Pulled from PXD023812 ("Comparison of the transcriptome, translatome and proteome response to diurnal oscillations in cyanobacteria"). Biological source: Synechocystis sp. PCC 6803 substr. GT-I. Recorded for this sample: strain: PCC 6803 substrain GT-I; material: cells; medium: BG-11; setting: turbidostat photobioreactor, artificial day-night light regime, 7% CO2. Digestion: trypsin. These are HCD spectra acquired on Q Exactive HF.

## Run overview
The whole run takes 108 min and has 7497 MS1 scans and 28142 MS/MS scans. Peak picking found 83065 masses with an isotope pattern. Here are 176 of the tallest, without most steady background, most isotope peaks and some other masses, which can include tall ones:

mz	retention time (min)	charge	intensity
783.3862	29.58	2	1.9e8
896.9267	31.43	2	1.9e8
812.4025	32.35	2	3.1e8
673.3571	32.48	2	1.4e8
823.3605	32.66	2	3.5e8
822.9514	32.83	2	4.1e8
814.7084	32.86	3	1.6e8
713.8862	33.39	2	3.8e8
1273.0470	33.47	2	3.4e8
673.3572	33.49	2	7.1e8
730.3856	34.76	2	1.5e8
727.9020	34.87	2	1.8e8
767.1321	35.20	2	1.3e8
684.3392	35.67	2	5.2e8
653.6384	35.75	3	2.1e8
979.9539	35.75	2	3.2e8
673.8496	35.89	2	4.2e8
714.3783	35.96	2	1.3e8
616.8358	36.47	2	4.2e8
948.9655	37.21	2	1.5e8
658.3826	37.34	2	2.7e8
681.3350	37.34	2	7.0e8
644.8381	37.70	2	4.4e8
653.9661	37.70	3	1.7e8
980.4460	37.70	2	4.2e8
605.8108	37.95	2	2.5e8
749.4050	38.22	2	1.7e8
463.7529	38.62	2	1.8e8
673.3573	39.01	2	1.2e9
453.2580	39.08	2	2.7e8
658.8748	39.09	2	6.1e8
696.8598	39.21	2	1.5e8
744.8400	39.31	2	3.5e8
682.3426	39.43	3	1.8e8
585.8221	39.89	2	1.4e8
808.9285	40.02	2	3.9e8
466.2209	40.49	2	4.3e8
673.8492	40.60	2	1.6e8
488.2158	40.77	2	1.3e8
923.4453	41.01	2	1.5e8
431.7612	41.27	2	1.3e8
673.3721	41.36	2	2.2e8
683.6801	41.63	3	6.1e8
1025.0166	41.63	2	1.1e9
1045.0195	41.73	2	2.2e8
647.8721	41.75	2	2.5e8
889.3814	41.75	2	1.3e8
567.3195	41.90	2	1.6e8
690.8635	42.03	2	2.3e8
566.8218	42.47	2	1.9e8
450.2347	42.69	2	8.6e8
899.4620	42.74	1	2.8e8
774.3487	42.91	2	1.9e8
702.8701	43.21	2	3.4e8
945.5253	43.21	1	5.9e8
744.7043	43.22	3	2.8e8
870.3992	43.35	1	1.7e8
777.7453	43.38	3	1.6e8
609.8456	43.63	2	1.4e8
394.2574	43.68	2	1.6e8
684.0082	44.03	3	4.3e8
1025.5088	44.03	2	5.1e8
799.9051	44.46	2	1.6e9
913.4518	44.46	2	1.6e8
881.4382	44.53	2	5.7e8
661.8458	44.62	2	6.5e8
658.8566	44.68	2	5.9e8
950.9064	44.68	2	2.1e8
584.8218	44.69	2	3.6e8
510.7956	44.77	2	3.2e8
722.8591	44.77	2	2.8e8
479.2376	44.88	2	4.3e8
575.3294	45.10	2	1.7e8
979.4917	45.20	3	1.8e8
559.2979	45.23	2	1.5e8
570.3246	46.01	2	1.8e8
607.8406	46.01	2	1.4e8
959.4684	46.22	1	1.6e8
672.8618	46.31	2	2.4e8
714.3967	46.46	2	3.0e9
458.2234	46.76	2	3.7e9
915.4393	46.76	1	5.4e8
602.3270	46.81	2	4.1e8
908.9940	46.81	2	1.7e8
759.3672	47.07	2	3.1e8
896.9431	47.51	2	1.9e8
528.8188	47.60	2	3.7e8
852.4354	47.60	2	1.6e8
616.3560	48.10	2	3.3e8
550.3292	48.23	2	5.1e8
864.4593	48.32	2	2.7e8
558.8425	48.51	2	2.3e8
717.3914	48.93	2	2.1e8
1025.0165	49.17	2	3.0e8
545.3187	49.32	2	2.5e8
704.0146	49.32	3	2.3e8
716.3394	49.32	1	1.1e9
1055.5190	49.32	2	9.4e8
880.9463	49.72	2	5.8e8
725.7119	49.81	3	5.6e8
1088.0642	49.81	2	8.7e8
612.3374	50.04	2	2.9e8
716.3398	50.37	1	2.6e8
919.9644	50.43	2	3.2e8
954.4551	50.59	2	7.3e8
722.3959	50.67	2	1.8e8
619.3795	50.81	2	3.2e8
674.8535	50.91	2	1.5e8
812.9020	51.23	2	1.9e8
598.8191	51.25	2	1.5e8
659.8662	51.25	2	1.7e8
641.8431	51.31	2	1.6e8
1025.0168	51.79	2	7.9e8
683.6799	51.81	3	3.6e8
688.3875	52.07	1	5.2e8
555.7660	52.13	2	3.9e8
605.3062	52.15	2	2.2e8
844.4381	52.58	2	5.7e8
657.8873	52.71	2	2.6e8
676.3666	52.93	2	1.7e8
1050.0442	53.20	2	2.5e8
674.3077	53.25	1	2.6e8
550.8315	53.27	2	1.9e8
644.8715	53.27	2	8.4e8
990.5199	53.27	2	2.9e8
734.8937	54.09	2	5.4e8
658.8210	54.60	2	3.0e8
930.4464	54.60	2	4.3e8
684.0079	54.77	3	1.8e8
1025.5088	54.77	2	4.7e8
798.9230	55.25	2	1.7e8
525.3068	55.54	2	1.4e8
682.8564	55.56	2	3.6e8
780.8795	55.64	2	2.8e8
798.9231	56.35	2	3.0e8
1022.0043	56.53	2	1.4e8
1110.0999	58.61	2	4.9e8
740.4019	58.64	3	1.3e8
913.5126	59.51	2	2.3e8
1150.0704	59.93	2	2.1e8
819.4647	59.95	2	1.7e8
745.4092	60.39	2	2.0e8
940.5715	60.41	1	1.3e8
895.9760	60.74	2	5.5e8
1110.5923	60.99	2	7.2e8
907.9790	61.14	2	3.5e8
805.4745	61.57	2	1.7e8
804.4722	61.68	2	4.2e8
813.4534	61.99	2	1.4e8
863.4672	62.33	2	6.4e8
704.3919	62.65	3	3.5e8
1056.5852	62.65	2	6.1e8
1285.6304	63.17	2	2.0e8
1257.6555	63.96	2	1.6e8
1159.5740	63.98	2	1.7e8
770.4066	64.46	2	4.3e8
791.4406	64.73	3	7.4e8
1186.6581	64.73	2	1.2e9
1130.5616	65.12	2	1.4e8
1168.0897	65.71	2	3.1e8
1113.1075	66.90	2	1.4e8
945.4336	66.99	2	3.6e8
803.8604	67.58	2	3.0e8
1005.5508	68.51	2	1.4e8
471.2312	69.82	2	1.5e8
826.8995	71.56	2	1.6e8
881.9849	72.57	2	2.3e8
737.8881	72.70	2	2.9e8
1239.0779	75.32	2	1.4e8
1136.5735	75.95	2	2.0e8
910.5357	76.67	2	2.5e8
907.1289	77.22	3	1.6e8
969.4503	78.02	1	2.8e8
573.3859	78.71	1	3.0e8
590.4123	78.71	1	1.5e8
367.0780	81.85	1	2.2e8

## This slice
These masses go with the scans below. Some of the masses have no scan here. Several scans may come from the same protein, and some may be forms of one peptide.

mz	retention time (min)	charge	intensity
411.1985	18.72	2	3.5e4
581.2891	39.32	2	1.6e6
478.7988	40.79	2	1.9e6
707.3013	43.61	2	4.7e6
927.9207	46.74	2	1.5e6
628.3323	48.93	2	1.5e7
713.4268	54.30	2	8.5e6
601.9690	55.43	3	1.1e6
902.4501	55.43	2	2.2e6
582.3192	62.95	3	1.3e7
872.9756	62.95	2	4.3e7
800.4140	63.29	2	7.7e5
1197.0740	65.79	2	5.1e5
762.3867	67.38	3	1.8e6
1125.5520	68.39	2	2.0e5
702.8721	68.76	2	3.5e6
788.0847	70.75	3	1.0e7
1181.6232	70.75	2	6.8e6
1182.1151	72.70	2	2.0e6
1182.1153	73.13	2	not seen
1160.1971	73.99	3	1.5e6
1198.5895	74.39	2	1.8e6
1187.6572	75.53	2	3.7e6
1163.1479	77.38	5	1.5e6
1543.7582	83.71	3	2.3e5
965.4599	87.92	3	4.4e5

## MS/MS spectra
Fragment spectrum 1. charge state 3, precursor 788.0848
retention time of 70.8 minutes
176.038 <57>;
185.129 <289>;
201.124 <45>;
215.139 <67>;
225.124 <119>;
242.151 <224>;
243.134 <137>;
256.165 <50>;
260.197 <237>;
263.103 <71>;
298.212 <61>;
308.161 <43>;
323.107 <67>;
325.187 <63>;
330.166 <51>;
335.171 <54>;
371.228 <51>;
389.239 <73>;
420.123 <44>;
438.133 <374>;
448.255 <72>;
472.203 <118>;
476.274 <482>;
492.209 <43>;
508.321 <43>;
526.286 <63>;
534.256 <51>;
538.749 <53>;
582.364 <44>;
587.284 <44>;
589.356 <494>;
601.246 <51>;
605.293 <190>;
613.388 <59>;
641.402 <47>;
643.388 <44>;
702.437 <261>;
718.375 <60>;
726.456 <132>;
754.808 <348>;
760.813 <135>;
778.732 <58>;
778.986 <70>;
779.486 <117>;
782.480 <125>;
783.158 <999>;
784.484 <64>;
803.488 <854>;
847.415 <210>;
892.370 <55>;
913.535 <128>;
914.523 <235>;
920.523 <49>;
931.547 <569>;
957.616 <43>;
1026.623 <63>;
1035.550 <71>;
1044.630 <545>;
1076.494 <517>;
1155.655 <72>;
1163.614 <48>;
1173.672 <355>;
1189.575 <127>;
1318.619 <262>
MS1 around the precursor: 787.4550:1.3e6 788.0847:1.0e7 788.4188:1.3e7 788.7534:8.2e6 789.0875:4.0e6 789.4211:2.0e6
Assignments: 185.129 -> b2 | 201.124 -> LS internal | 215.139 -> TL internal | 225.124 -> EL-H2O internal | 242.151 -> LQ internal | 243.134 -> EL internal | 256.165 -> b3 | 260.197 -> y2 | 330.166 -> LSE internal | 371.228 -> y3-H2O | 389.239 -> y3 | 472.203 -> LEND internal | 476.274 -> y4 | 587.284 -> b6-H2O | 589.356 -> y5 | 605.293 -> b6 | 702.437 -> y6 | 718.375 -> b7 | 803.488 -> y7 | 847.415 -> b8 | 913.535 -> y8-H2O | 914.523 -> y8-NH3 | 931.547 -> y8 | 1026.623 -> y9-H2O | 1044.630 -> y9 | 1076.494 -> b10 | 1155.655 -> y10-H2O | 1173.672 -> y10 | 1189.575 -> b11 | 1318.619 -> b12
Shortlist: {"LAAGYELENDLELQTLLSELK": "firm"}

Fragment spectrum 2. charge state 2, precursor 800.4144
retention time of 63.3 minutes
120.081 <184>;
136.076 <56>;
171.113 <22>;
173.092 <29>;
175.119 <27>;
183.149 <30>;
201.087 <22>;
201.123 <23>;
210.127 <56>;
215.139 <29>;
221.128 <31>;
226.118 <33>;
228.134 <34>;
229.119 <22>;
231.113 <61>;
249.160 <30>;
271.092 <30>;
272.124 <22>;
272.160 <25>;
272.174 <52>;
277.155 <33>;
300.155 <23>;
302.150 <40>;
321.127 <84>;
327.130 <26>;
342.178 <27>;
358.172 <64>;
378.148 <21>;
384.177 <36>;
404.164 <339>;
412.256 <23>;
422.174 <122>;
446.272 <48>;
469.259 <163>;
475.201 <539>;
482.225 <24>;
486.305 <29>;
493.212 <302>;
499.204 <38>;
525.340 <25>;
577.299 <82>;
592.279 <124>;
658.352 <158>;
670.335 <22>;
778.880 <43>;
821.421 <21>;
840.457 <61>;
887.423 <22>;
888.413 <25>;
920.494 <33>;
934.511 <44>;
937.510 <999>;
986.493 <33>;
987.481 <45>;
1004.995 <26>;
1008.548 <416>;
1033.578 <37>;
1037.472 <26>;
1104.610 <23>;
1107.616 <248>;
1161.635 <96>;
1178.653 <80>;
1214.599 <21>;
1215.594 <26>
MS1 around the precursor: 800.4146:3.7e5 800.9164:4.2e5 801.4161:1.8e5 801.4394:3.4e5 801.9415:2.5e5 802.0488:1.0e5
Assignments: 120.081 -> imm F | 171.113 -> AV internal | 173.092 -> TA internal | 175.119 -> y1 | 215.139 -> TL internal | 226.118 -> PQ internal | 272.160 -> TAV internal | 272.174 -> y2 | 321.127 -> b2 | 404.164 -> b3-H2O | 422.174 -> b3 | 469.259 -> y8++ | 475.201 -> b4-H2O | 486.305 -> y4 | 493.212 -> b4 | 592.279 -> b5 | 840.457 -> y7 | 937.510 -> y8 | 1008.548 -> y9 | 1107.616 -> y10 | 1161.635 -> y11-NH3 | 1178.653 -> y11
Shortlist: {"[Acetyl]-MFTAVAPPQETLPR": "firm"}

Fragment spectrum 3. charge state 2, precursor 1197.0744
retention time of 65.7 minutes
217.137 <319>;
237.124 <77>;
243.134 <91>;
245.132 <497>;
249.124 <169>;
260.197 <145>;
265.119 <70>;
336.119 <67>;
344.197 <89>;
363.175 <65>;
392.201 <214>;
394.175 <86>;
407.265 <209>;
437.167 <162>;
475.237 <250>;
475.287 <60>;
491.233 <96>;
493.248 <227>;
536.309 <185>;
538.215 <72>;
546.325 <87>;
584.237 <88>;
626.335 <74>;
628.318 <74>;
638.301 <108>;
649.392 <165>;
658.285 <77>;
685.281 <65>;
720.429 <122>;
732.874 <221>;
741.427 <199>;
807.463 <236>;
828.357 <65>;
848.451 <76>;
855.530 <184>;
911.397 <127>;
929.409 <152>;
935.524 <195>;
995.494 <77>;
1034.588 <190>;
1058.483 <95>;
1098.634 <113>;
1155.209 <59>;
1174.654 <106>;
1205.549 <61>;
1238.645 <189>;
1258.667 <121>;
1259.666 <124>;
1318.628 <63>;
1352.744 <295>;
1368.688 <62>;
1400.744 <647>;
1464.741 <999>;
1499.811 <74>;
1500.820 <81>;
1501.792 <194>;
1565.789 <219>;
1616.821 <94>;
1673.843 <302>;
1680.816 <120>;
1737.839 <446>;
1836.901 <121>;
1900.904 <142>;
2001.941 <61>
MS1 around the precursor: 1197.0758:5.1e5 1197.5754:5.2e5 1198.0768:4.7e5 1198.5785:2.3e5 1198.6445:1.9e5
Assignments: 217.137 -> a2 | 237.124 -> TY-CO internal | 243.134 -> LE internal | 245.132 -> b2 | 249.124 -> FT internal | 260.197 -> y2 | 265.119 -> TY internal | 336.119 -> YGD internal | 392.201 -> b3 | 407.265 -> y3 | 437.167 -> TYGD internal | 475.237 -> b4-H2O | 493.248 -> b4 | 536.309 -> y4 | 638.301 -> b5-H2O | 649.392 -> y5 | 658.285 -> PEGM[Oxidation]VQ internal | 720.429 -> y6 | 732.874 -> y13++ | 807.463 -> y7 | 828.357 -> b7 | 911.397 -> b8-H2O | 929.409 -> b8 | 935.524 -> y8 | 1034.588 -> y9 | 1174.654 -> y11-CH4SO | 1238.645 -> y11 | 1400.744 -> y13-CH4SO | 1464.741 -> y13 | 1501.792 -> y14-CH4SO | 1565.789 -> y14 | 1616.821 -> y15-CH4SO | 1673.843 -> y16-CH4SO | 1680.816 -> y15 | 1737.839 -> y16 | 1836.901 -> y17-CH4SO | 1900.904 -> y17 | 2001.941 -> y18
Shortlist: {"MLFTYGDTPEGM[Oxidation]VQSALEFIK": "firm"}

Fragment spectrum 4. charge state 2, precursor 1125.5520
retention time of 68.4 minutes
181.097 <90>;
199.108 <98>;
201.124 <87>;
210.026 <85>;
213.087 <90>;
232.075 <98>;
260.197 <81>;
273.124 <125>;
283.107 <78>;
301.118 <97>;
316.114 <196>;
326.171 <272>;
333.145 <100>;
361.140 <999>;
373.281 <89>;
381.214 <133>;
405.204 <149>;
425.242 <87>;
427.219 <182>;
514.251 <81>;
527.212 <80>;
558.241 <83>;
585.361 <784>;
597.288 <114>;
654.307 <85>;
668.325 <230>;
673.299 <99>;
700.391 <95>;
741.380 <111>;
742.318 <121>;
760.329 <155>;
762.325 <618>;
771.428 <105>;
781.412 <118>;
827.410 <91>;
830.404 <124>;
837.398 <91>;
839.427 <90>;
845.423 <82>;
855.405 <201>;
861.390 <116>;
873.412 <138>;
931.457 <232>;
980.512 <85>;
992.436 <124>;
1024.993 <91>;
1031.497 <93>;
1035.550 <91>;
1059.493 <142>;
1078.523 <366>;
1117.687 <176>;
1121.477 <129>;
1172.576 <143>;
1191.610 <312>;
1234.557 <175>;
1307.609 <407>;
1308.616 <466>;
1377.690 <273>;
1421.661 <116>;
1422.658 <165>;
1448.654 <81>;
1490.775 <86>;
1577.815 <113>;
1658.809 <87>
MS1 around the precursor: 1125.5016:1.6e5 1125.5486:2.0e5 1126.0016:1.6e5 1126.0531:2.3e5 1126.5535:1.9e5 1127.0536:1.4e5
Assignments: 260.197 -> y2 | 326.171 -> PDL internal | 373.281 -> y3 | 585.361 -> y5 | 673.299 -> b6 | 700.391 -> y6 | 742.318 -> b7-H2O | 760.329 -> b7 | 771.428 -> y7 | 845.423 -> a8 | 855.405 -> b8-H2O | 873.412 -> b8 | 931.457 -> y8 | 1031.497 -> y17-H2O++ | 1059.493 -> b9 | 1078.523 -> y9 | 1172.576 -> b10 | 1191.610 -> y10 | 1377.690 -> y11 | 1490.775 -> y12 | 1577.815 -> y13
Shortlist: {"LGTIC[Trioxidation]HSLWLFC[Carbamidomethyl]ADPDLLK": "fair"}

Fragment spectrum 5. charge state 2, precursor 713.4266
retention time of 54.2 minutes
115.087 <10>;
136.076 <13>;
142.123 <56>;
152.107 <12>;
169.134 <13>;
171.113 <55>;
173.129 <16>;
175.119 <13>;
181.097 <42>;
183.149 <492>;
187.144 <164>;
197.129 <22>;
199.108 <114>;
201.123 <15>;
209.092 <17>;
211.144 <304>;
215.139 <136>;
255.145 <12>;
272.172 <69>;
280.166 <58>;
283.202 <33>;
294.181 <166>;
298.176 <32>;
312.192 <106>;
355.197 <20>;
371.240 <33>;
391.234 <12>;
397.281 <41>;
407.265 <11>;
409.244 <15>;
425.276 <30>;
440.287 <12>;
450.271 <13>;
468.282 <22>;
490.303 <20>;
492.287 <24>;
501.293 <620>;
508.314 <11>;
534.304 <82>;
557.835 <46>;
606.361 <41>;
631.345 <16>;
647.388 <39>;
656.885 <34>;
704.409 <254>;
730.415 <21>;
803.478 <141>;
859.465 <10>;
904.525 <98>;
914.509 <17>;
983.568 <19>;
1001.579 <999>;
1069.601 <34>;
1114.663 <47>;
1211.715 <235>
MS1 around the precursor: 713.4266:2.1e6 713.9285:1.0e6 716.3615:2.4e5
Assignments: 136.076 -> imm Y | 171.113 -> GL internal | 173.129 -> TV-CO internal | 175.119 -> y1 | 181.097 -> TP-H2O internal | 183.149 -> PL-CO internal | 187.144 -> a2 | 197.129 -> b2-H2O | 199.108 -> TP internal | 201.123 -> TV internal | 211.144 -> PL internal | 215.139 -> b2 | 255.145 -> y2-NH3 | 272.172 -> y2 | 280.166 -> PTV-H2O internal | 294.181 -> b3-H2O | 298.176 -> PTV internal | 312.192 -> b3 | 355.197 -> PTVG internal | 371.240 -> y3 | 397.281 -> a4 | 407.265 -> b4-H2O | 409.244 -> TPLP internal | 425.276 -> b4 | 468.282 -> PTVGL internal | 492.287 -> y9-H2O++ | 501.293 -> y9++ | 508.314 -> PLPTV internal | 534.304 -> y4 | 557.835 -> y10++ | 606.361 -> y11++ | 631.345 -> PTVGLY internal | 647.388 -> y5 | 656.885 -> y12++ | 704.409 -> y6 | 803.478 -> y7 | 904.525 -> y8 | 983.568 -> y9-H2O | 1001.579 -> y9 | 1114.663 -> y10 | 1211.715 -> y11
Shortlist: {"ITPLPTVGLYVPR": "firm"}

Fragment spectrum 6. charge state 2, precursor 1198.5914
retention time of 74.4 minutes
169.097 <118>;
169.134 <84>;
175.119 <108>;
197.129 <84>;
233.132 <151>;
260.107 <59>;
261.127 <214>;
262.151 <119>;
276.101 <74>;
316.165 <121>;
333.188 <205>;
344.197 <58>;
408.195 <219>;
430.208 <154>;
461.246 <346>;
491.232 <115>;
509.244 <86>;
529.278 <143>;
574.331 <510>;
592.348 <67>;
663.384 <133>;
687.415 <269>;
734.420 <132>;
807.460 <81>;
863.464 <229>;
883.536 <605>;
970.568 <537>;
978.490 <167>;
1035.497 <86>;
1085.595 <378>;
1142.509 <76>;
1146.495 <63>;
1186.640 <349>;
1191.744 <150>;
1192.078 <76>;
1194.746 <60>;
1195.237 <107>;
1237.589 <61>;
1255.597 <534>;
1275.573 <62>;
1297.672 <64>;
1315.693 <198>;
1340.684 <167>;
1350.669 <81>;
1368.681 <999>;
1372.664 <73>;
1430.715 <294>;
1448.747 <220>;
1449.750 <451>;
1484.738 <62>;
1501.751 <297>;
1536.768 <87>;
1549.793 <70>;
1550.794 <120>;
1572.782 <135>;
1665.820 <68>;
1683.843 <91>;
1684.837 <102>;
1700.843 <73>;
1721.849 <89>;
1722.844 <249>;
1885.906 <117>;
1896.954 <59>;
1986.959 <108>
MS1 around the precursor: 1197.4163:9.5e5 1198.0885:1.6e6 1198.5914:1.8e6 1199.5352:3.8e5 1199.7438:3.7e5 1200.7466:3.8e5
Assignments: 197.129 -> b2-CH4SO | 233.132 -> a2 | 261.127 -> b2 | 344.197 -> b3-CH4SO | 408.195 -> b3 | 491.232 -> b4-H2O | 509.244 -> b4 | 807.460 -> y7 | 1448.747 -> y13 | 1449.750 -> y13 isotope | 1549.793 -> y14 | 1550.794 -> y14 isotope | 1721.849 -> y16 | 1722.844 -> y16 isotope
Shortlist: {"M[Oxidation]LFTYGDTPEGMVQSALEFIK isolated at M+3": "tentative", "M[Oxidation]LFTYGDTPEGMVQ[Deamidated]SALEFIK isolated at M+2": "speculative"}

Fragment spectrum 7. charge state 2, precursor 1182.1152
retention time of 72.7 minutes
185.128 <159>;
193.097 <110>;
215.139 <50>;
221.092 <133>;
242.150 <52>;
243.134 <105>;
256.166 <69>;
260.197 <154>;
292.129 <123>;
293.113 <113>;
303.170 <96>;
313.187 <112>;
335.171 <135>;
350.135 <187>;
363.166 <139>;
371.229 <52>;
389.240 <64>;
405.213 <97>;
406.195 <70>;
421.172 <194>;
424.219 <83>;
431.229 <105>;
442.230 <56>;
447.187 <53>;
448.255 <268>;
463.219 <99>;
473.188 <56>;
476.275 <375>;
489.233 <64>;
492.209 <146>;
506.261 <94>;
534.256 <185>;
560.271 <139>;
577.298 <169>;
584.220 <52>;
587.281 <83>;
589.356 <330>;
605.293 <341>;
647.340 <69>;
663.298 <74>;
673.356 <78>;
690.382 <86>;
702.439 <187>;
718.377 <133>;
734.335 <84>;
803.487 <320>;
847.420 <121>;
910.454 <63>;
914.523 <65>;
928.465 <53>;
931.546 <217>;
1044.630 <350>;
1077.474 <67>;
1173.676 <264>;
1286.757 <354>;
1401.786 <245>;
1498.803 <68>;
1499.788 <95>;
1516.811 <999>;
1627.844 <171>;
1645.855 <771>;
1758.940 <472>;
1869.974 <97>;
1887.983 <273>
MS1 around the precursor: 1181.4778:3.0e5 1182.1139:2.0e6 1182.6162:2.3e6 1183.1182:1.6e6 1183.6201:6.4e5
Against scan 1, this peptide measures about 0.98 Da heavier. The peaks in common include that scan's y3, y4, y5, y6, y7, y8, y9 and y10. Shifted by that mass: scan 1's b10 to 1077.474.
Assignments: 185.128 -> b2 | 193.097 -> GY-CO internal | 215.139 -> TL internal | 221.092 -> GY internal | 242.150 -> LQ internal | 243.134 -> EL internal | 256.166 -> b3 | 260.197 -> y2 | 292.129 -> AGY internal | 293.113 -> YE internal | 313.187 -> b4 | 350.135 -> GYE internal | 363.166 -> AAGY internal | 371.229 -> y3-H2O | 389.240 -> y3 | 406.195 -> YEL internal | 421.172 -> AGYE internal | 463.219 -> GYEL internal | 473.188 -> LEN[Deamidated]D internal | 476.275 -> y4 | 577.298 -> a6 | 587.281 -> b6-H2O | 589.356 -> y5 | 605.293 -> b6 | 690.382 -> a7 | 702.439 -> y6 | 718.377 -> b7 | 803.487 -> y7 | 847.420 -> b8 | 914.523 -> y8-NH3 | 931.546 -> y8 | 1044.630 -> y9 | 1077.474 -> b10 | 1173.676 -> y10 | 1286.757 -> y11 | 1401.786 -> y12 | 1498.803 -> y13-H2O | 1499.788 -> y13-NH3 | 1516.811 -> y13 | 1627.844 -> y14-H2O | 1645.855 -> y14 | 1758.940 -> y15
Shortlist: {"LAAGYELEN[Deamidated]DLELQTLLSELK": "firm"}

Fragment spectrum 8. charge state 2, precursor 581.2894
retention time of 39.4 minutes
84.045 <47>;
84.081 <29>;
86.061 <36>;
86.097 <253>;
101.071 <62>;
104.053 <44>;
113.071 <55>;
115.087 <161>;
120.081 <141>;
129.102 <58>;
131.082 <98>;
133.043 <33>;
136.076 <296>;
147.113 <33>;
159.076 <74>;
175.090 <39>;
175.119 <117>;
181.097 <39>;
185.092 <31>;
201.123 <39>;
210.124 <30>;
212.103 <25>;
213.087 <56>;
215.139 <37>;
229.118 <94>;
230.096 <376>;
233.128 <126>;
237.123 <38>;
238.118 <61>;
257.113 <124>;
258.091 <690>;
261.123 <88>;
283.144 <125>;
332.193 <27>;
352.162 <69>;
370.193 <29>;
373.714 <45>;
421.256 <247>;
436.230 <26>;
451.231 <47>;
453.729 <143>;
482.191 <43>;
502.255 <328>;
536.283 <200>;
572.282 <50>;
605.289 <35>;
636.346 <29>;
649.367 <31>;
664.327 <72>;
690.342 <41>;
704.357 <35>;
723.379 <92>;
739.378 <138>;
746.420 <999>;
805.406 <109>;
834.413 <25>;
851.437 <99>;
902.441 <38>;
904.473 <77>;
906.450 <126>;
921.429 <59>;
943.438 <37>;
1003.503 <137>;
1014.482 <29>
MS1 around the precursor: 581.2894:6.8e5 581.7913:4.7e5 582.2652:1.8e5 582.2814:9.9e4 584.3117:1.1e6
Assignments: 84.045 -> imm Q-NH3 | 86.097 -> imm L/I | 101.071 -> imm Q | 120.081 -> imm F | 136.076 -> imm Y | 175.119 -> y1 | 283.144 -> a2 | 436.230 -> y3 | 572.282 -> p-H2O++ | 636.346 -> y5 | 723.379 -> y6 | 834.413 -> y7-NH3 | 851.437 -> y7
Shortlist: {"FYQSSLFNR": "firm"}

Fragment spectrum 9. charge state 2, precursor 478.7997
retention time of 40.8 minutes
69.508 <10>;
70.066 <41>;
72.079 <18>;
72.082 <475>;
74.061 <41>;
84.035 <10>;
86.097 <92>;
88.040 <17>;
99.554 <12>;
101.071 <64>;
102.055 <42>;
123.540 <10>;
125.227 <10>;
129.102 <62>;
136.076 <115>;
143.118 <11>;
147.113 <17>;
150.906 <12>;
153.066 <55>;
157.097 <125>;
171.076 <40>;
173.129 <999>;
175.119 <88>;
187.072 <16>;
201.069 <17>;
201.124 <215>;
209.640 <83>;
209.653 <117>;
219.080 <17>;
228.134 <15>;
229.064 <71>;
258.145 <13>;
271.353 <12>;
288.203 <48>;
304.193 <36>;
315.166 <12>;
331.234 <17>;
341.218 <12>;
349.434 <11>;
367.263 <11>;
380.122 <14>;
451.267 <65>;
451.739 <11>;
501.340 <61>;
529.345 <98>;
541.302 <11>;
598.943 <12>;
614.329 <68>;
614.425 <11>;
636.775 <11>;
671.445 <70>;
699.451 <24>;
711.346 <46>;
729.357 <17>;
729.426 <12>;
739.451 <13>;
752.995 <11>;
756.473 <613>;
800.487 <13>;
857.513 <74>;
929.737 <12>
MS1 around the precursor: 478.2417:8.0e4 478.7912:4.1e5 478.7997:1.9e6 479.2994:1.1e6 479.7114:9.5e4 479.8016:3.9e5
Assignments: 72.082 -> imm V | 74.061 -> a1 | 86.097 -> imm L/I | 101.071 -> imm Q | 129.102 -> VG-CO internal | 157.097 -> VG internal | 173.129 -> a2 | 175.119 -> y1 | 201.124 -> b2 | 228.134 -> GGI internal | 258.145 -> b3 | 288.203 -> y2 | 315.166 -> b4 | 341.218 -> GGIL internal | 529.345 -> y4 | 699.451 -> y6 | 739.451 -> y7-NH3 | 756.473 -> y7
Shortlist: {"TVGGILQIR": "firm"}

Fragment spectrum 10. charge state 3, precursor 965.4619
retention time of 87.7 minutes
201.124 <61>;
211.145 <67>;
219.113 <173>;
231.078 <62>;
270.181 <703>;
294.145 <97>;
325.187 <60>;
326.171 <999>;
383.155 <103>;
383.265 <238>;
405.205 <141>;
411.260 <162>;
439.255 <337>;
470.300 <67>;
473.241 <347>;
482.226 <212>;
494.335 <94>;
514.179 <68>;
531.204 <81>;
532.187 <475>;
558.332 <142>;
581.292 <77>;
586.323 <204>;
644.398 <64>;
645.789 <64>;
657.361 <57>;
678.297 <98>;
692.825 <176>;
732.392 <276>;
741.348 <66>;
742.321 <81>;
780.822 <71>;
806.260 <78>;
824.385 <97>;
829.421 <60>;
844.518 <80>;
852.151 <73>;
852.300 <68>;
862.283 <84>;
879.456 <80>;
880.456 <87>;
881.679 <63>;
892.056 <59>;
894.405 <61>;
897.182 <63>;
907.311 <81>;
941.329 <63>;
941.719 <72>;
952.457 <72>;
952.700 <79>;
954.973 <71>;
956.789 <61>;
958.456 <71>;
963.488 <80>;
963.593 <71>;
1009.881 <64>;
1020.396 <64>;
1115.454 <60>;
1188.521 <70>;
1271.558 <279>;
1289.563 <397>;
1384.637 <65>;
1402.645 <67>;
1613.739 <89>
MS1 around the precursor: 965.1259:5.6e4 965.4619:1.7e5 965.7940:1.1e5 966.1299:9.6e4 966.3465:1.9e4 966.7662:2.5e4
Assignments: 270.181 -> b3 | 294.145 -> y3 | 326.171 -> PLD internal | 383.265 -> b4 | 439.255 -> PLDL internal | 470.300 -> b5 | 473.241 -> FPLD internal | 586.323 -> PLDLF internal | 657.361 -> PLDLFA internal | 732.392 -> y7 | 741.348 -> b7-NH3 | 829.421 -> b8 | 879.456 -> y8 | 880.456 -> y8 isotope | 958.456 -> b9 | 1188.521 -> b11 | 1271.558 -> b12-H2O | 1289.563 -> b12 | 1384.637 -> b13-H2O | 1402.645 -> b13 | 1613.739 -> b16-H2O
Shortlist: {"GVLISC[Carbamidomethyl]QAEDDTLAGTYGYFPLDLFAG isolated at M+1": "good"}

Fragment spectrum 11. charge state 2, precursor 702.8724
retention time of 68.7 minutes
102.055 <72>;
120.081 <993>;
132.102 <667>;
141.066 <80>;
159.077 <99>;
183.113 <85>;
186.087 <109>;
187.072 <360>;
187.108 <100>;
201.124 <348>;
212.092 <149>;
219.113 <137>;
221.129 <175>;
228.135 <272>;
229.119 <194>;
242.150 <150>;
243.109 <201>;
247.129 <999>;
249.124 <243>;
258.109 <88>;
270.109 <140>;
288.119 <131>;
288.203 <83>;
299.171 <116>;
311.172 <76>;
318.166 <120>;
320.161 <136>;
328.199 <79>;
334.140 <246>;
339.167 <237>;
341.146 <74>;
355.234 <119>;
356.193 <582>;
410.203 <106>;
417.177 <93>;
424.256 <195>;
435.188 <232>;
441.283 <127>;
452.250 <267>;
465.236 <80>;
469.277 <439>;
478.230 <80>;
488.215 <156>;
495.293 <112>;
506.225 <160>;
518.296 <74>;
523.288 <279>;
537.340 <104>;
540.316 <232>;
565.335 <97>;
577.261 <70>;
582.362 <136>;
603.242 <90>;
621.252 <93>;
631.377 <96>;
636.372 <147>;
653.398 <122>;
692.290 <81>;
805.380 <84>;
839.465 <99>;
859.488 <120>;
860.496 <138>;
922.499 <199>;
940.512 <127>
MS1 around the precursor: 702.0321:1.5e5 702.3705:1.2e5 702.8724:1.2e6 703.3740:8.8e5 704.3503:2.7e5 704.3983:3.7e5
Assignments: 102.055 -> imm E | 120.081 -> imm F | 132.102 -> y1 | 159.077 -> GE-CO internal | 186.087 -> NA internal | 187.072 -> GE internal | 219.113 -> FA internal | 221.129 -> TF-CO internal | 228.135 -> b2 | 229.119 -> y2-H2O | 242.150 -> AGL internal | 243.109 -> NAG internal | 247.129 -> y2 | 249.124 -> TF internal | 258.109 -> AGE internal | 270.109 -> GET-H2O internal | 288.119 -> GET internal | 299.171 -> b3 | 318.166 -> y3 | 320.161 -> TFA internal | 328.199 -> a4 | 334.140 -> FAD internal | 339.167 -> b4-NH3 | 355.234 -> AGLL internal | 356.193 -> b4 | 435.188 -> GETF internal | 441.283 -> a5 | 452.250 -> b5-NH3 | 465.236 -> y4 | 469.277 -> b5 | 565.335 -> b6-NH3 | 582.362 -> b6 | 636.372 -> b7-NH3 | 653.398 -> b7 | 805.380 -> y8-H2O | 839.465 -> b9 | 922.499 -> b10-H2O | 940.512 -> b10
Shortlist: {"INAGLLAGETFADL": "firm"}

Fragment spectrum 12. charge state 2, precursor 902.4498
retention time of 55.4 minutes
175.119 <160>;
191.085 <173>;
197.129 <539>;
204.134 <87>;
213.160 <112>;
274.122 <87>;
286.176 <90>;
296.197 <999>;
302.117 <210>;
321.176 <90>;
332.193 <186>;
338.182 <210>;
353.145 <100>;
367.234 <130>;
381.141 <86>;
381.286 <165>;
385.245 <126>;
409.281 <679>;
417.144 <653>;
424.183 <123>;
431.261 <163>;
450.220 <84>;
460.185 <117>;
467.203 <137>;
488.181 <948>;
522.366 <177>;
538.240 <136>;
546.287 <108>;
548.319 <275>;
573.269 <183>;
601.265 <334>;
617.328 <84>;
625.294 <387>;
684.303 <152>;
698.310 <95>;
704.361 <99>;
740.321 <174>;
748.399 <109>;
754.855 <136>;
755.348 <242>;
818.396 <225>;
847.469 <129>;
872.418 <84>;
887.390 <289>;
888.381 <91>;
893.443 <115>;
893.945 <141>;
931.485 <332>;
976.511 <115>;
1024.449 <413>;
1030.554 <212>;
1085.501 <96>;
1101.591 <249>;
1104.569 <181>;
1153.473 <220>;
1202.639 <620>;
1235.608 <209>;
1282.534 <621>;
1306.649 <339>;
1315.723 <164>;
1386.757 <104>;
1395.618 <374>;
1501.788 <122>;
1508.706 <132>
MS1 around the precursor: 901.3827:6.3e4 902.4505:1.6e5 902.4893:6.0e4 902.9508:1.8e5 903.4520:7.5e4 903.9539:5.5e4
Assignments: 175.119 -> y1 | 197.129 -> b2 | 296.197 -> b3 | 338.182 -> y2 | 381.286 -> a4 | 409.281 -> b4 | 522.366 -> b5 | 625.294 -> y5 | 698.310 -> y11++ | 740.321 -> y6 | 754.855 -> y12++ | 887.390 -> y7 | 893.443 -> p-H2O++ | 893.945 -> p-NH3++ | 1024.449 -> y8 | 1282.534 -> y10 | 1395.618 -> y11 | 1508.706 -> y12
Shortlist: {"[Delta:H(2)C(2)]-IGVLIEEHFDGTEYR": "good"}

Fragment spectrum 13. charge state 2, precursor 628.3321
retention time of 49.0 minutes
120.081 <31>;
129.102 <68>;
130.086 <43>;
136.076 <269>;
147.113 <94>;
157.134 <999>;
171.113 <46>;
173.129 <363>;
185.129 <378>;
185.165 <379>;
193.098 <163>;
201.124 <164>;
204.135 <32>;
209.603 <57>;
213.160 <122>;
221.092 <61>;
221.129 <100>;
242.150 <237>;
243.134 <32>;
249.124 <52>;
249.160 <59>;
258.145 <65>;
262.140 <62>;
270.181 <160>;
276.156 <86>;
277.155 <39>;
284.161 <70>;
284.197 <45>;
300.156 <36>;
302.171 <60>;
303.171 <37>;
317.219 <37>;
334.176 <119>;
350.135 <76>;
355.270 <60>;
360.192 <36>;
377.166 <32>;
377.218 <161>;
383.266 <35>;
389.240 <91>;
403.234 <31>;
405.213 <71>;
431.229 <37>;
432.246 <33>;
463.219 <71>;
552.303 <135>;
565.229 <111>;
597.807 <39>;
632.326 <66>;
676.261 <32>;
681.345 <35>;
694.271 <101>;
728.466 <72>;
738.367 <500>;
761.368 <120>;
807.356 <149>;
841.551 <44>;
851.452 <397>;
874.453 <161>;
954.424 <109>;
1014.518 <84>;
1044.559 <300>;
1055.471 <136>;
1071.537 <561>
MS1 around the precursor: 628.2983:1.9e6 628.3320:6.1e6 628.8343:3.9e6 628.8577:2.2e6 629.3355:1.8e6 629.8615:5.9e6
Assignments: 129.102 -> y1-H2O | 130.086 -> y1-NH3 | 136.076 -> imm Y | 147.113 -> y1 | 157.134 -> a2 | 171.113 -> LG internal | 185.129 -> b2 | 193.098 -> GY-CO internal | 221.092 -> GY internal | 242.150 -> b3 | 243.134 -> LE internal | 249.160 -> YL-CO internal | 258.145 -> y2-H2O | 276.156 -> y2 | 277.155 -> YL internal | 300.156 -> LGE internal | 334.176 -> LGY internal | 350.135 -> GEY internal | 377.218 -> a4 | 389.240 -> y3 | 405.213 -> b4 | 463.219 -> YLGE internal | 552.303 -> y4 | 681.345 -> y5 | 738.367 -> y6 | 851.452 -> y7 | 1014.518 -> y8 | 1071.537 -> y9
Shortlist: {"ALGYLGEYLEK": "firm"}
Probable co-eluting peptide: VIGLLEAEDIGK (2+), giving 204.135 -> y2 | 213.160 -> b2 | 270.181 -> b3 | 317.219 -> y3 | 383.266 -> b4 | 432.246 -> y4 | 632.326 -> y6 | 761.368 -> y7 | 874.453 -> y8 | 1044.559 -> y10

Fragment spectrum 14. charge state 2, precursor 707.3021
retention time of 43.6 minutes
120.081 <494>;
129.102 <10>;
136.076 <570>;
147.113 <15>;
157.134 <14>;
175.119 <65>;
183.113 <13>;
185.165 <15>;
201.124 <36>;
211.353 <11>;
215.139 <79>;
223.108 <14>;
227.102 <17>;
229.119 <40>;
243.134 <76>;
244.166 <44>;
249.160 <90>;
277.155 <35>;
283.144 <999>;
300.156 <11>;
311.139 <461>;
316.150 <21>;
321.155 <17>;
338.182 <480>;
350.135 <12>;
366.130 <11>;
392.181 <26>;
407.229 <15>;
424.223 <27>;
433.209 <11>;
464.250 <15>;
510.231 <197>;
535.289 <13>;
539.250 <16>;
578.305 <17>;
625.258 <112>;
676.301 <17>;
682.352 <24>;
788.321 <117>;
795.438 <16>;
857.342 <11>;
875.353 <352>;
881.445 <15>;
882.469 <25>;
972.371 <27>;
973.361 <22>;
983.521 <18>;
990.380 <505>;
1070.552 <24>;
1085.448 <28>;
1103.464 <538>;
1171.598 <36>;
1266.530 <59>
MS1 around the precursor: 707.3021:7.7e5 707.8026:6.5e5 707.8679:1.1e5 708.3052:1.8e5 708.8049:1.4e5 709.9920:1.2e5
Assignments: 120.081 -> imm F | 136.076 -> imm Y | 175.119 -> y1 | 201.124 -> LD-CO internal | 229.119 -> LD internal | 249.160 -> YL-CO internal | 277.155 -> YL internal | 283.144 -> a2 | 311.139 -> b2 | 316.150 -> LDS internal | 321.155 -> y2-NH3 | 338.182 -> y2 | 366.130 -> DSY internal | 392.181 -> YLD internal | 424.223 -> b3 | 510.231 -> y4 | 539.250 -> b4 | 625.258 -> y5 | 788.321 -> y6 | 857.342 -> y7-H2O | 875.353 -> y7 | 972.371 -> y8-H2O | 973.361 -> y8-NH3 | 990.380 -> y8 | 1085.448 -> y9-H2O | 1103.464 -> y9 | 1266.530 -> y10
Shortlist: {"FYLDSYDGDYR": "firm"}

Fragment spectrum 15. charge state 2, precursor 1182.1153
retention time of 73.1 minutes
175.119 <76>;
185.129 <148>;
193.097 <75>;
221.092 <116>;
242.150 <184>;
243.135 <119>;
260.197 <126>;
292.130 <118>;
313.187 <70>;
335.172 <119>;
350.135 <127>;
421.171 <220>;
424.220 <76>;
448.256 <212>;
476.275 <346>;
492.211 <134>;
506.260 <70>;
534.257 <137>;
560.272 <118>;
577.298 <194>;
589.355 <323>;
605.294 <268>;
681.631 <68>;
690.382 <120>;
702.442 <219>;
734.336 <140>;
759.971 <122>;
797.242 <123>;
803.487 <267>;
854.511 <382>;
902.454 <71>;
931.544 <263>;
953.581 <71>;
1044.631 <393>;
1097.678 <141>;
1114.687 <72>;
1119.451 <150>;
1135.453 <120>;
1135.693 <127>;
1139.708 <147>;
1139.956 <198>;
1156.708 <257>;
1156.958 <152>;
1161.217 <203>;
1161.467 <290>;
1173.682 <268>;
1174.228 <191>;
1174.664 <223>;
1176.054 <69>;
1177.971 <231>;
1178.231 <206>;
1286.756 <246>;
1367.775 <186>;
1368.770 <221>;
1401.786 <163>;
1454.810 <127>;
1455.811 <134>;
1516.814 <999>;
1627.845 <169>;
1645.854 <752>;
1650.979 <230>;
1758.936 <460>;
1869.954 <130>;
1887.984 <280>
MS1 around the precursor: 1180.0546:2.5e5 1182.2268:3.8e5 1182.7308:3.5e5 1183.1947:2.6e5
The same precursor as scan 7 and at about the same time. Recurring here: scan 7's y8, y9, y10, y11, y12, y13, y14 and y15.
Assignments: 185.129 -> b2 | 193.097 -> GY-CO internal | 221.092 -> GY internal | 242.150 -> LQ internal | 243.135 -> EL internal | 260.197 -> y2 | 292.130 -> AGY internal | 313.187 -> b4 | 350.135 -> GYE internal | 421.171 -> AGYE internal | 476.275 -> y4 | 577.298 -> a6 | 589.355 -> y5 | 605.294 -> b6 | 702.442 -> y6 | 803.487 -> y7 | 931.544 -> y8 | 1044.631 -> y9 | 1173.682 -> y10 | 1286.756 -> y11 | 1401.786 -> y12 | 1516.814 -> y13 | 1627.845 -> y14-H2O | 1645.854 -> y14 | 1758.936 -> y15 | 1869.954 -> b17-H2O
Shortlist: {"LAAGYELEN[Deamidated]DLELQTLLSELK": "firm"}

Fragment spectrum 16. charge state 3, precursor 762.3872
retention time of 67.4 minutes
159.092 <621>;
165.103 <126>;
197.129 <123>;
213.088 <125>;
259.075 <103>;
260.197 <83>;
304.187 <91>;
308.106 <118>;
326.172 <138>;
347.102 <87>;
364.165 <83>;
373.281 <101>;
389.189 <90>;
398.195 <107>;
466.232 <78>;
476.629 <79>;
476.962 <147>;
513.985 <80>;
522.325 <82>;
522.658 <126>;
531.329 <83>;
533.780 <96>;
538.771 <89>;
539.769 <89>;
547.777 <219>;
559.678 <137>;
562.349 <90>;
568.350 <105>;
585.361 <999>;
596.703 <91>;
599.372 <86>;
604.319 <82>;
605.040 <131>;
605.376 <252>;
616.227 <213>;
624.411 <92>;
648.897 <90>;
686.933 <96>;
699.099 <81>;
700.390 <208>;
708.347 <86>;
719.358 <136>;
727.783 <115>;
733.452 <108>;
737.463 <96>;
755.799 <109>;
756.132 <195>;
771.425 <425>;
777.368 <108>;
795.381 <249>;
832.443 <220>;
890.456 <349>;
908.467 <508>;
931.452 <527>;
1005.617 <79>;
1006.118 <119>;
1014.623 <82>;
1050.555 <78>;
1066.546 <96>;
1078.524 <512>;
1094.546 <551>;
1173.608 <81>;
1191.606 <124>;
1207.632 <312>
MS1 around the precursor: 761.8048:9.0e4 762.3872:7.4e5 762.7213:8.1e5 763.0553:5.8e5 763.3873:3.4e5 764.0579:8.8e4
Assignments: 159.092 -> imm W | 197.129 -> b2 | 213.088 -> DP internal | 260.197 -> y2 | 308.106 -> FC[Carbamidomethyl] internal | 326.172 -> PDL internal | 347.102 -> C[Carbamidomethyl]AD internal | 373.281 -> y3 | 389.189 -> b7-H2O++ | 398.195 -> b7++ | 466.232 -> y8++ | 538.771 -> b9-H2O++ | 539.769 -> y9++ | 547.777 -> b9++ | 585.361 -> y5 | 604.319 -> b10++ | 700.390 -> y6 | 708.347 -> b6 | 771.425 -> y7 | 777.368 -> b7-H2O | 795.381 -> b7 | 890.456 -> b8-H2O | 908.467 -> b8 | 931.452 -> y8 | 1066.546 -> a9 | 1078.524 -> y9 | 1094.546 -> b9 | 1173.608 -> y10-H2O | 1191.606 -> y10 | 1207.632 -> b10
Shortlist: {"[Delta:H(2)C(2)]-LGTIC[Carbamidomethyl]HSLWLFC[Carbamidomethyl]ADPDLLK": "fair"}

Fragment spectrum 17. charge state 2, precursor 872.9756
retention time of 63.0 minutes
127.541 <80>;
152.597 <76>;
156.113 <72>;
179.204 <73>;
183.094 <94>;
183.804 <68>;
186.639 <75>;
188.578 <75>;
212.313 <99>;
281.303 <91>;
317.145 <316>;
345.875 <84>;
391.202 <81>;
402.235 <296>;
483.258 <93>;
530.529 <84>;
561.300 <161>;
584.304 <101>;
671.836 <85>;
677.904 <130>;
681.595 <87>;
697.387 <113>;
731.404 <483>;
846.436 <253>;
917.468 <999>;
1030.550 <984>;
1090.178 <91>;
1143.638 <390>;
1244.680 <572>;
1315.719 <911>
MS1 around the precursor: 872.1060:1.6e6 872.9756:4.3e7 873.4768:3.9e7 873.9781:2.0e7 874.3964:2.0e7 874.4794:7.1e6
Assignments: 317.145 -> b4 | 483.258 -> b6-H2O | 561.300 -> y5 | 584.304 -> b7-H2O | 697.387 -> b8-H2O | 731.404 -> y7 | 846.436 -> y8 | 917.468 -> y9 | 1030.550 -> y10 | 1143.638 -> y11 | 1244.680 -> y12 | 1315.719 -> y13
Shortlist: {"STAGIATLLADGIGDTIR": "firm"}

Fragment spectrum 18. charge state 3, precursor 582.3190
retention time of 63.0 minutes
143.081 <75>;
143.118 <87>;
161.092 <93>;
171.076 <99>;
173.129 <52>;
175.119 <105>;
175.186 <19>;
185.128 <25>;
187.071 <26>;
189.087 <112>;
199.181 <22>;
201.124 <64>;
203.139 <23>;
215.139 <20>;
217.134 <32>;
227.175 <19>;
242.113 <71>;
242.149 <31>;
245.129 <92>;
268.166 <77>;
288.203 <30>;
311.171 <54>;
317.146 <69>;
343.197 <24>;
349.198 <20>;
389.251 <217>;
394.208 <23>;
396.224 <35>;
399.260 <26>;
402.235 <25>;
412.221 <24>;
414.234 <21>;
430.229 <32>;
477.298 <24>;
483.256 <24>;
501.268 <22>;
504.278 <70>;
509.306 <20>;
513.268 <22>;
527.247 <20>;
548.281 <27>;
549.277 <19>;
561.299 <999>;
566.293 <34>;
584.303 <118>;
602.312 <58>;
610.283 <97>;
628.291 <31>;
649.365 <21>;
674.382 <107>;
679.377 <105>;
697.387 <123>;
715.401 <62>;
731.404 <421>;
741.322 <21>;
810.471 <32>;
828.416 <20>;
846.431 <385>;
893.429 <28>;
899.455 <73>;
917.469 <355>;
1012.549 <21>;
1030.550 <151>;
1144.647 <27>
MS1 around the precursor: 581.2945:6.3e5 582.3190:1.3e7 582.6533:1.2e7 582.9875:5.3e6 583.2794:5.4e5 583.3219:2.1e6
The same neutral mass as scan 17, at another charge and at about the same time. Recurring here: scan 17's b4, y5, y7, y8, y9 and y10.
Assignments: 161.092 -> a2 | 171.076 -> b2-H2O | 175.119 -> y1 | 185.128 -> IA internal | 187.071 -> AD internal | 189.087 -> b2 | 199.181 -> LL-CO internal | 215.139 -> TL internal | 227.175 -> LL internal | 242.113 -> b3-H2O | 242.149 -> AGI internal | 288.203 -> y2 | 317.146 -> b4 | 343.197 -> TAGI internal | 389.251 -> y3 | 399.260 -> IATL internal | 402.235 -> a5 | 412.221 -> b5-H2O | 430.229 -> b5 | 483.256 -> b6-H2O | 501.268 -> b6 | 504.278 -> y4 | 561.299 -> y5 | 584.303 -> b7-H2O | 602.312 -> b7 | 649.365 -> y13-H2O++ | 674.382 -> y6 | 697.387 -> b8-H2O | 715.401 -> b8 | 731.404 -> y7 | 810.471 -> b9-H2O | 828.416 -> y8-H2O | 846.431 -> y8 | 899.455 -> y9-H2O | 917.469 -> y9 | 1012.549 -> y10-H2O | 1030.550 -> y10
Shortlist: {"STAGIATLLADGIGDTIR": "firm"}

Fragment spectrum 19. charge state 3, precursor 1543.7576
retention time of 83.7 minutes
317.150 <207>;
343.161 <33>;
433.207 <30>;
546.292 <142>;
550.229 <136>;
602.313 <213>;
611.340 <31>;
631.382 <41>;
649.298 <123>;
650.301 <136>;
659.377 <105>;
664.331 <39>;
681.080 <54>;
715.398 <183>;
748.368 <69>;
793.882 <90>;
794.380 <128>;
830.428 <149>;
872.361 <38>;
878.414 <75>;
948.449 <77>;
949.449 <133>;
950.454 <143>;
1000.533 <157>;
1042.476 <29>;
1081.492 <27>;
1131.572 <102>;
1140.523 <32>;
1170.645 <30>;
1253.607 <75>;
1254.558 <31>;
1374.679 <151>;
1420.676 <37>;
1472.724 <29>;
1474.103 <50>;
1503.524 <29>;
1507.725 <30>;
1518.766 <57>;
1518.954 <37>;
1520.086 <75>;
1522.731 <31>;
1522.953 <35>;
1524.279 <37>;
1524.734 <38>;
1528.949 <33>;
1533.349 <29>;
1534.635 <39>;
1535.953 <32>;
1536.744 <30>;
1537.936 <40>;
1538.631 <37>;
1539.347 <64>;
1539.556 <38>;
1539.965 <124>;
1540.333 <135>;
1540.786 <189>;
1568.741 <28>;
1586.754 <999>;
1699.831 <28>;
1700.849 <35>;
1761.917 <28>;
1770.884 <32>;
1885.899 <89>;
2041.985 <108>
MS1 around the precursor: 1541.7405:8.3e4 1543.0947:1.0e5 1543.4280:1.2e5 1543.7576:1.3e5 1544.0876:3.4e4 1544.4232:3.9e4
Assignments: nothing assigned
Shortlist: unknown

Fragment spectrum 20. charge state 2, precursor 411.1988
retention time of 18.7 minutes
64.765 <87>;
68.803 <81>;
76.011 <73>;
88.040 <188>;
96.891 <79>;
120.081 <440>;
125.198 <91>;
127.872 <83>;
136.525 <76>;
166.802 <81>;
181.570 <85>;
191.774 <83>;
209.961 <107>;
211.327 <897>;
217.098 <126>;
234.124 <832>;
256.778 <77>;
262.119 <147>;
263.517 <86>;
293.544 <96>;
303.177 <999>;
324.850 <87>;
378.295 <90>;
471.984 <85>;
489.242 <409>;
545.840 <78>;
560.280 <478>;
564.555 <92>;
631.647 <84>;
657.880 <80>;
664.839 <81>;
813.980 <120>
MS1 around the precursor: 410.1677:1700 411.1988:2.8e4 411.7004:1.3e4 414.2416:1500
Assignments: 88.040 -> imm D
Shortlist: {"SLEETDK": "speculative"}

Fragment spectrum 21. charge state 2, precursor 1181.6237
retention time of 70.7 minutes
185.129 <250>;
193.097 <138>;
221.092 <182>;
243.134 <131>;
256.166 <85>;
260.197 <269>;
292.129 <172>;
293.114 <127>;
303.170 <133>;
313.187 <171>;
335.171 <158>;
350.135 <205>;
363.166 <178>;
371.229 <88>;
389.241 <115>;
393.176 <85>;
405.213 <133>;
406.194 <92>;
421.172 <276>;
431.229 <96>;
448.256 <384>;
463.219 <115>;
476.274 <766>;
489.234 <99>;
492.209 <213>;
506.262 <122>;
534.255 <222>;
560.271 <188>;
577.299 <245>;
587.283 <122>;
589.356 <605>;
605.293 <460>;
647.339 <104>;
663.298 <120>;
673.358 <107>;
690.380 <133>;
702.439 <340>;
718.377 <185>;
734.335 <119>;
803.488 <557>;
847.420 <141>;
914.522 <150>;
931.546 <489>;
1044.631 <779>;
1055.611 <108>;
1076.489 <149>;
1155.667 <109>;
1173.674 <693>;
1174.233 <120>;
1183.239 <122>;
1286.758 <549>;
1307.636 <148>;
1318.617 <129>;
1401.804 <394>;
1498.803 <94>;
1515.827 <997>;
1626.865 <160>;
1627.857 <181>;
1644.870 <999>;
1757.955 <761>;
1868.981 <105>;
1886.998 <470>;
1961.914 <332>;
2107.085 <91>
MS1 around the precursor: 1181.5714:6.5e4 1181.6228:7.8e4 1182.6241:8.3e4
Same neutral mass as scan 1, at another charge and at about the same time. The peaks in common include that scan's y3, y4, y5, y6, y7, y8, y9 and y10.
Assignments: 185.129 -> b2 | 193.097 -> GY-CO internal | 221.092 -> GY internal | 243.134 -> EL internal | 256.166 -> b3 | 260.197 -> y2 | 292.129 -> AGY internal | 293.114 -> YE internal | 313.187 -> b4 | 350.135 -> GYE internal | 363.166 -> AAGY internal | 371.229 -> y3-H2O | 389.241 -> y3 | 406.194 -> YEL internal | 421.172 -> AGYE internal | 463.219 -> GYEL internal | 476.274 -> y4 | 577.299 -> a6 | 587.283 -> b6-H2O | 589.356 -> y5 | 605.293 -> b6 | 690.380 -> a7 | 702.439 -> y6 | 718.377 -> b7 | 803.488 -> y7 | 847.420 -> b8 | 914.522 -> y8-NH3 | 931.546 -> y8 | 1044.631 -> y9 | 1076.489 -> b10 | 1155.667 -> y10-H2O | 1173.674 -> y10 | 1286.758 -> y11 | 1318.617 -> b12 | 1498.803 -> y13-NH3 | 1515.827 -> y13 | 1626.865 -> y14-H2O | 1627.857 -> y14-NH3 | 1644.870 -> y14 | 1757.955 -> y15 | 2107.085 -> y18
Shortlist: {"LAAGYELENDLELQTLLSELK": "firm"}

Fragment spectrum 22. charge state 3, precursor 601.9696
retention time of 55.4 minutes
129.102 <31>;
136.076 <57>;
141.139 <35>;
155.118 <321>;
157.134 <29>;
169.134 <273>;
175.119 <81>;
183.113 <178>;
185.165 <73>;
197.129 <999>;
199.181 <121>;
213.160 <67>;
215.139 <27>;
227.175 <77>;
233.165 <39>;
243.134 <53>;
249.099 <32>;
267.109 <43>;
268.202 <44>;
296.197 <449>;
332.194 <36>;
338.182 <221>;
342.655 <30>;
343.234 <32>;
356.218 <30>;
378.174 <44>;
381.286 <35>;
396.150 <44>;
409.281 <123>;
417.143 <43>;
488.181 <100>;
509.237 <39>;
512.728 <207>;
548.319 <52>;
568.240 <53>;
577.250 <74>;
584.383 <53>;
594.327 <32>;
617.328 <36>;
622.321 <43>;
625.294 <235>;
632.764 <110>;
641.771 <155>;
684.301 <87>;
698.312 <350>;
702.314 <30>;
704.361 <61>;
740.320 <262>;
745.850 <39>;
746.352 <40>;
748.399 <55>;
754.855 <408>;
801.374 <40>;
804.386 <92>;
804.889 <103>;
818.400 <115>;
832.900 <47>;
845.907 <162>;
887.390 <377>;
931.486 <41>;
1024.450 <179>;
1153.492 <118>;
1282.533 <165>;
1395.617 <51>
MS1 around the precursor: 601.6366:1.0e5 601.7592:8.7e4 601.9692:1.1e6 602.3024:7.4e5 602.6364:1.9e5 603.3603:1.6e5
The same neutral mass as scan 12, in a different charge state and at about the same time. Recurring here: that scan's y5, y6, y7, y8, y10, y11, y11++ and y12++.
Assignments: 136.076 -> imm Y | 169.134 -> a2 | 175.119 -> y1 | 185.165 -> VL-CO internal | 197.129 -> b2 | 199.181 -> LI-CO internal | 213.160 -> VL internal | 215.139 -> IE-CO internal | 227.175 -> LI internal | 243.134 -> IE internal | 249.099 -> EH-H2O internal | 267.109 -> EH internal | 268.202 -> a3 | 296.197 -> b3 | 338.182 -> y2 | 356.218 -> LIE internal | 381.286 -> a4 | 396.150 -> EEH internal | 409.281 -> b4 | 509.237 -> IEEH internal | 512.728 -> y8++ | 568.240 -> y9-H2O++ | 577.250 -> y9++ | 625.294 -> y5 | 632.764 -> y10-H2O++ | 641.771 -> y10++ | 698.312 -> y11++ | 740.320 -> y6 | 745.850 -> y12-H2O++ | 746.352 -> y12-H2O++ isotope | 754.855 -> y12++ | 804.386 -> y13++ | 804.889 -> y13++ isotope | 832.900 -> y14++ | 887.390 -> y7 | 1024.450 -> y8 | 1153.492 -> y9 | 1282.533 -> y10 | 1395.617 -> y11
Shortlist: {"[Delta:H(2)C(2)]-IGVLIEEHFDGTEYR": "fair"}

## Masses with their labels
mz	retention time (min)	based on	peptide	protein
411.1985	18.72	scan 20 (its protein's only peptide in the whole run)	SLEETDK (only a guess)	Sll0710 protein (P72664), if the peptide is right (rests on one peptide)
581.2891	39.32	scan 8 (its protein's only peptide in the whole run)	FYQSSLFNR	Slr0341 protein (Q55633) (rests on one peptide)
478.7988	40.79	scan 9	TVGGILQIR	mcpA
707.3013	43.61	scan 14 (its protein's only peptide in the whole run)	FYLDSYDGDYR	Slr1362 protein (P73535) (rests on one peptide)
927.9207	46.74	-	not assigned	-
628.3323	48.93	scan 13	ALGYLGEYLEK	hisD
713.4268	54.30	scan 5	ITPLPTVGLYVPR	hisD
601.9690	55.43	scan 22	[Delta:H(2)C(2)]-IGVLIEEHFDGTEYR (uncertain)	Slr1854 protein (P73605), if the peptide is right
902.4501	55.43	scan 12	[Delta:H(2)C(2)]-IGVLIEEHFDGTEYR	Slr1854 protein (P73605)
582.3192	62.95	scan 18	STAGIATLLADGIGDTIR	ispG
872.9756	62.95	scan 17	STAGIATLLADGIGDTIR	ispG
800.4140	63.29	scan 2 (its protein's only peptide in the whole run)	[Acetyl]-MFTAVAPPQETLPR	nadA (rests on one peptide)
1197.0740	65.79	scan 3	MLFTYGDTPEGM[Oxidation]VQSALEFIK	ispG
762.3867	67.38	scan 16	[Delta:H(2)C(2)]-LGTIC[Carbamidomethyl]HSLWLFC[Carbamidomethyl]ADPDLLK (uncertain)	Slr1854 protein (P73605), if the peptide is right
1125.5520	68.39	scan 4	LGTIC[Trioxidation]HSLWLFC[Carbamidomethyl]ADPDLLK (uncertain)	Slr1854 protein (P73605), if the peptide is right
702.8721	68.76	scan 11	INAGLLAGETFADL	Ssl0832 protein (P74691)
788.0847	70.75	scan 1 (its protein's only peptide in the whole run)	LAAGYELENDLELQTLLSELK	Slr0680 protein (P72944) (rests on one peptide)
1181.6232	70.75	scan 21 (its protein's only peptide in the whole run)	LAAGYELENDLELQTLLSELK	Slr0680 protein (P72944) (rests on one peptide)
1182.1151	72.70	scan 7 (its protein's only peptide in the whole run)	LAAGYELEN[Deamidated]DLELQTLLSELK	Slr0680 protein (P72944) (rests on one peptide)
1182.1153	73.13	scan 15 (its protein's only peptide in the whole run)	LAAGYELEN[Deamidated]DLELQTLLSELK	Slr0680 protein (P72944) (rests on one peptide)
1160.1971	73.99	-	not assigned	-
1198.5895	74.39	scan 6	M[Oxidation]LFTYGDTPEGMVQSALEFIK isolated at M+3 (uncertain)	ispG, if the peptide is right
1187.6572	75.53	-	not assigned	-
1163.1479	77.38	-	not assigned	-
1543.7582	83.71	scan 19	not assigned	-
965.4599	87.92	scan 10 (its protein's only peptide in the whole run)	GVLISC[Carbamidomethyl]QAEDDTLAGTYGYFPLDLFAG isolated at M+1	Slr1362 protein (P73535) (rests on one peptide)

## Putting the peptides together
- Scans 3, 17 and 18: 2 peptides of 4-hydroxy-3-methylbut-2-en-1-yl diphosphate synthase (ferredoxin) (ispG, P73672). These scans cover residues 183-203 and 262-279 of its 403 residues. Scan 6 may belong here too.
- Scans 5 and 13: 2 peptides of Histidinol dehydrogenase (hisD, P73058). These scans cover residues 121-133 and 282-292 of its 434 residues.
- Scans 10 and 14: 2 peptides of Slr1362 protein (slr1362, P73535). These scans cover residues 96-133 of its 133 residues.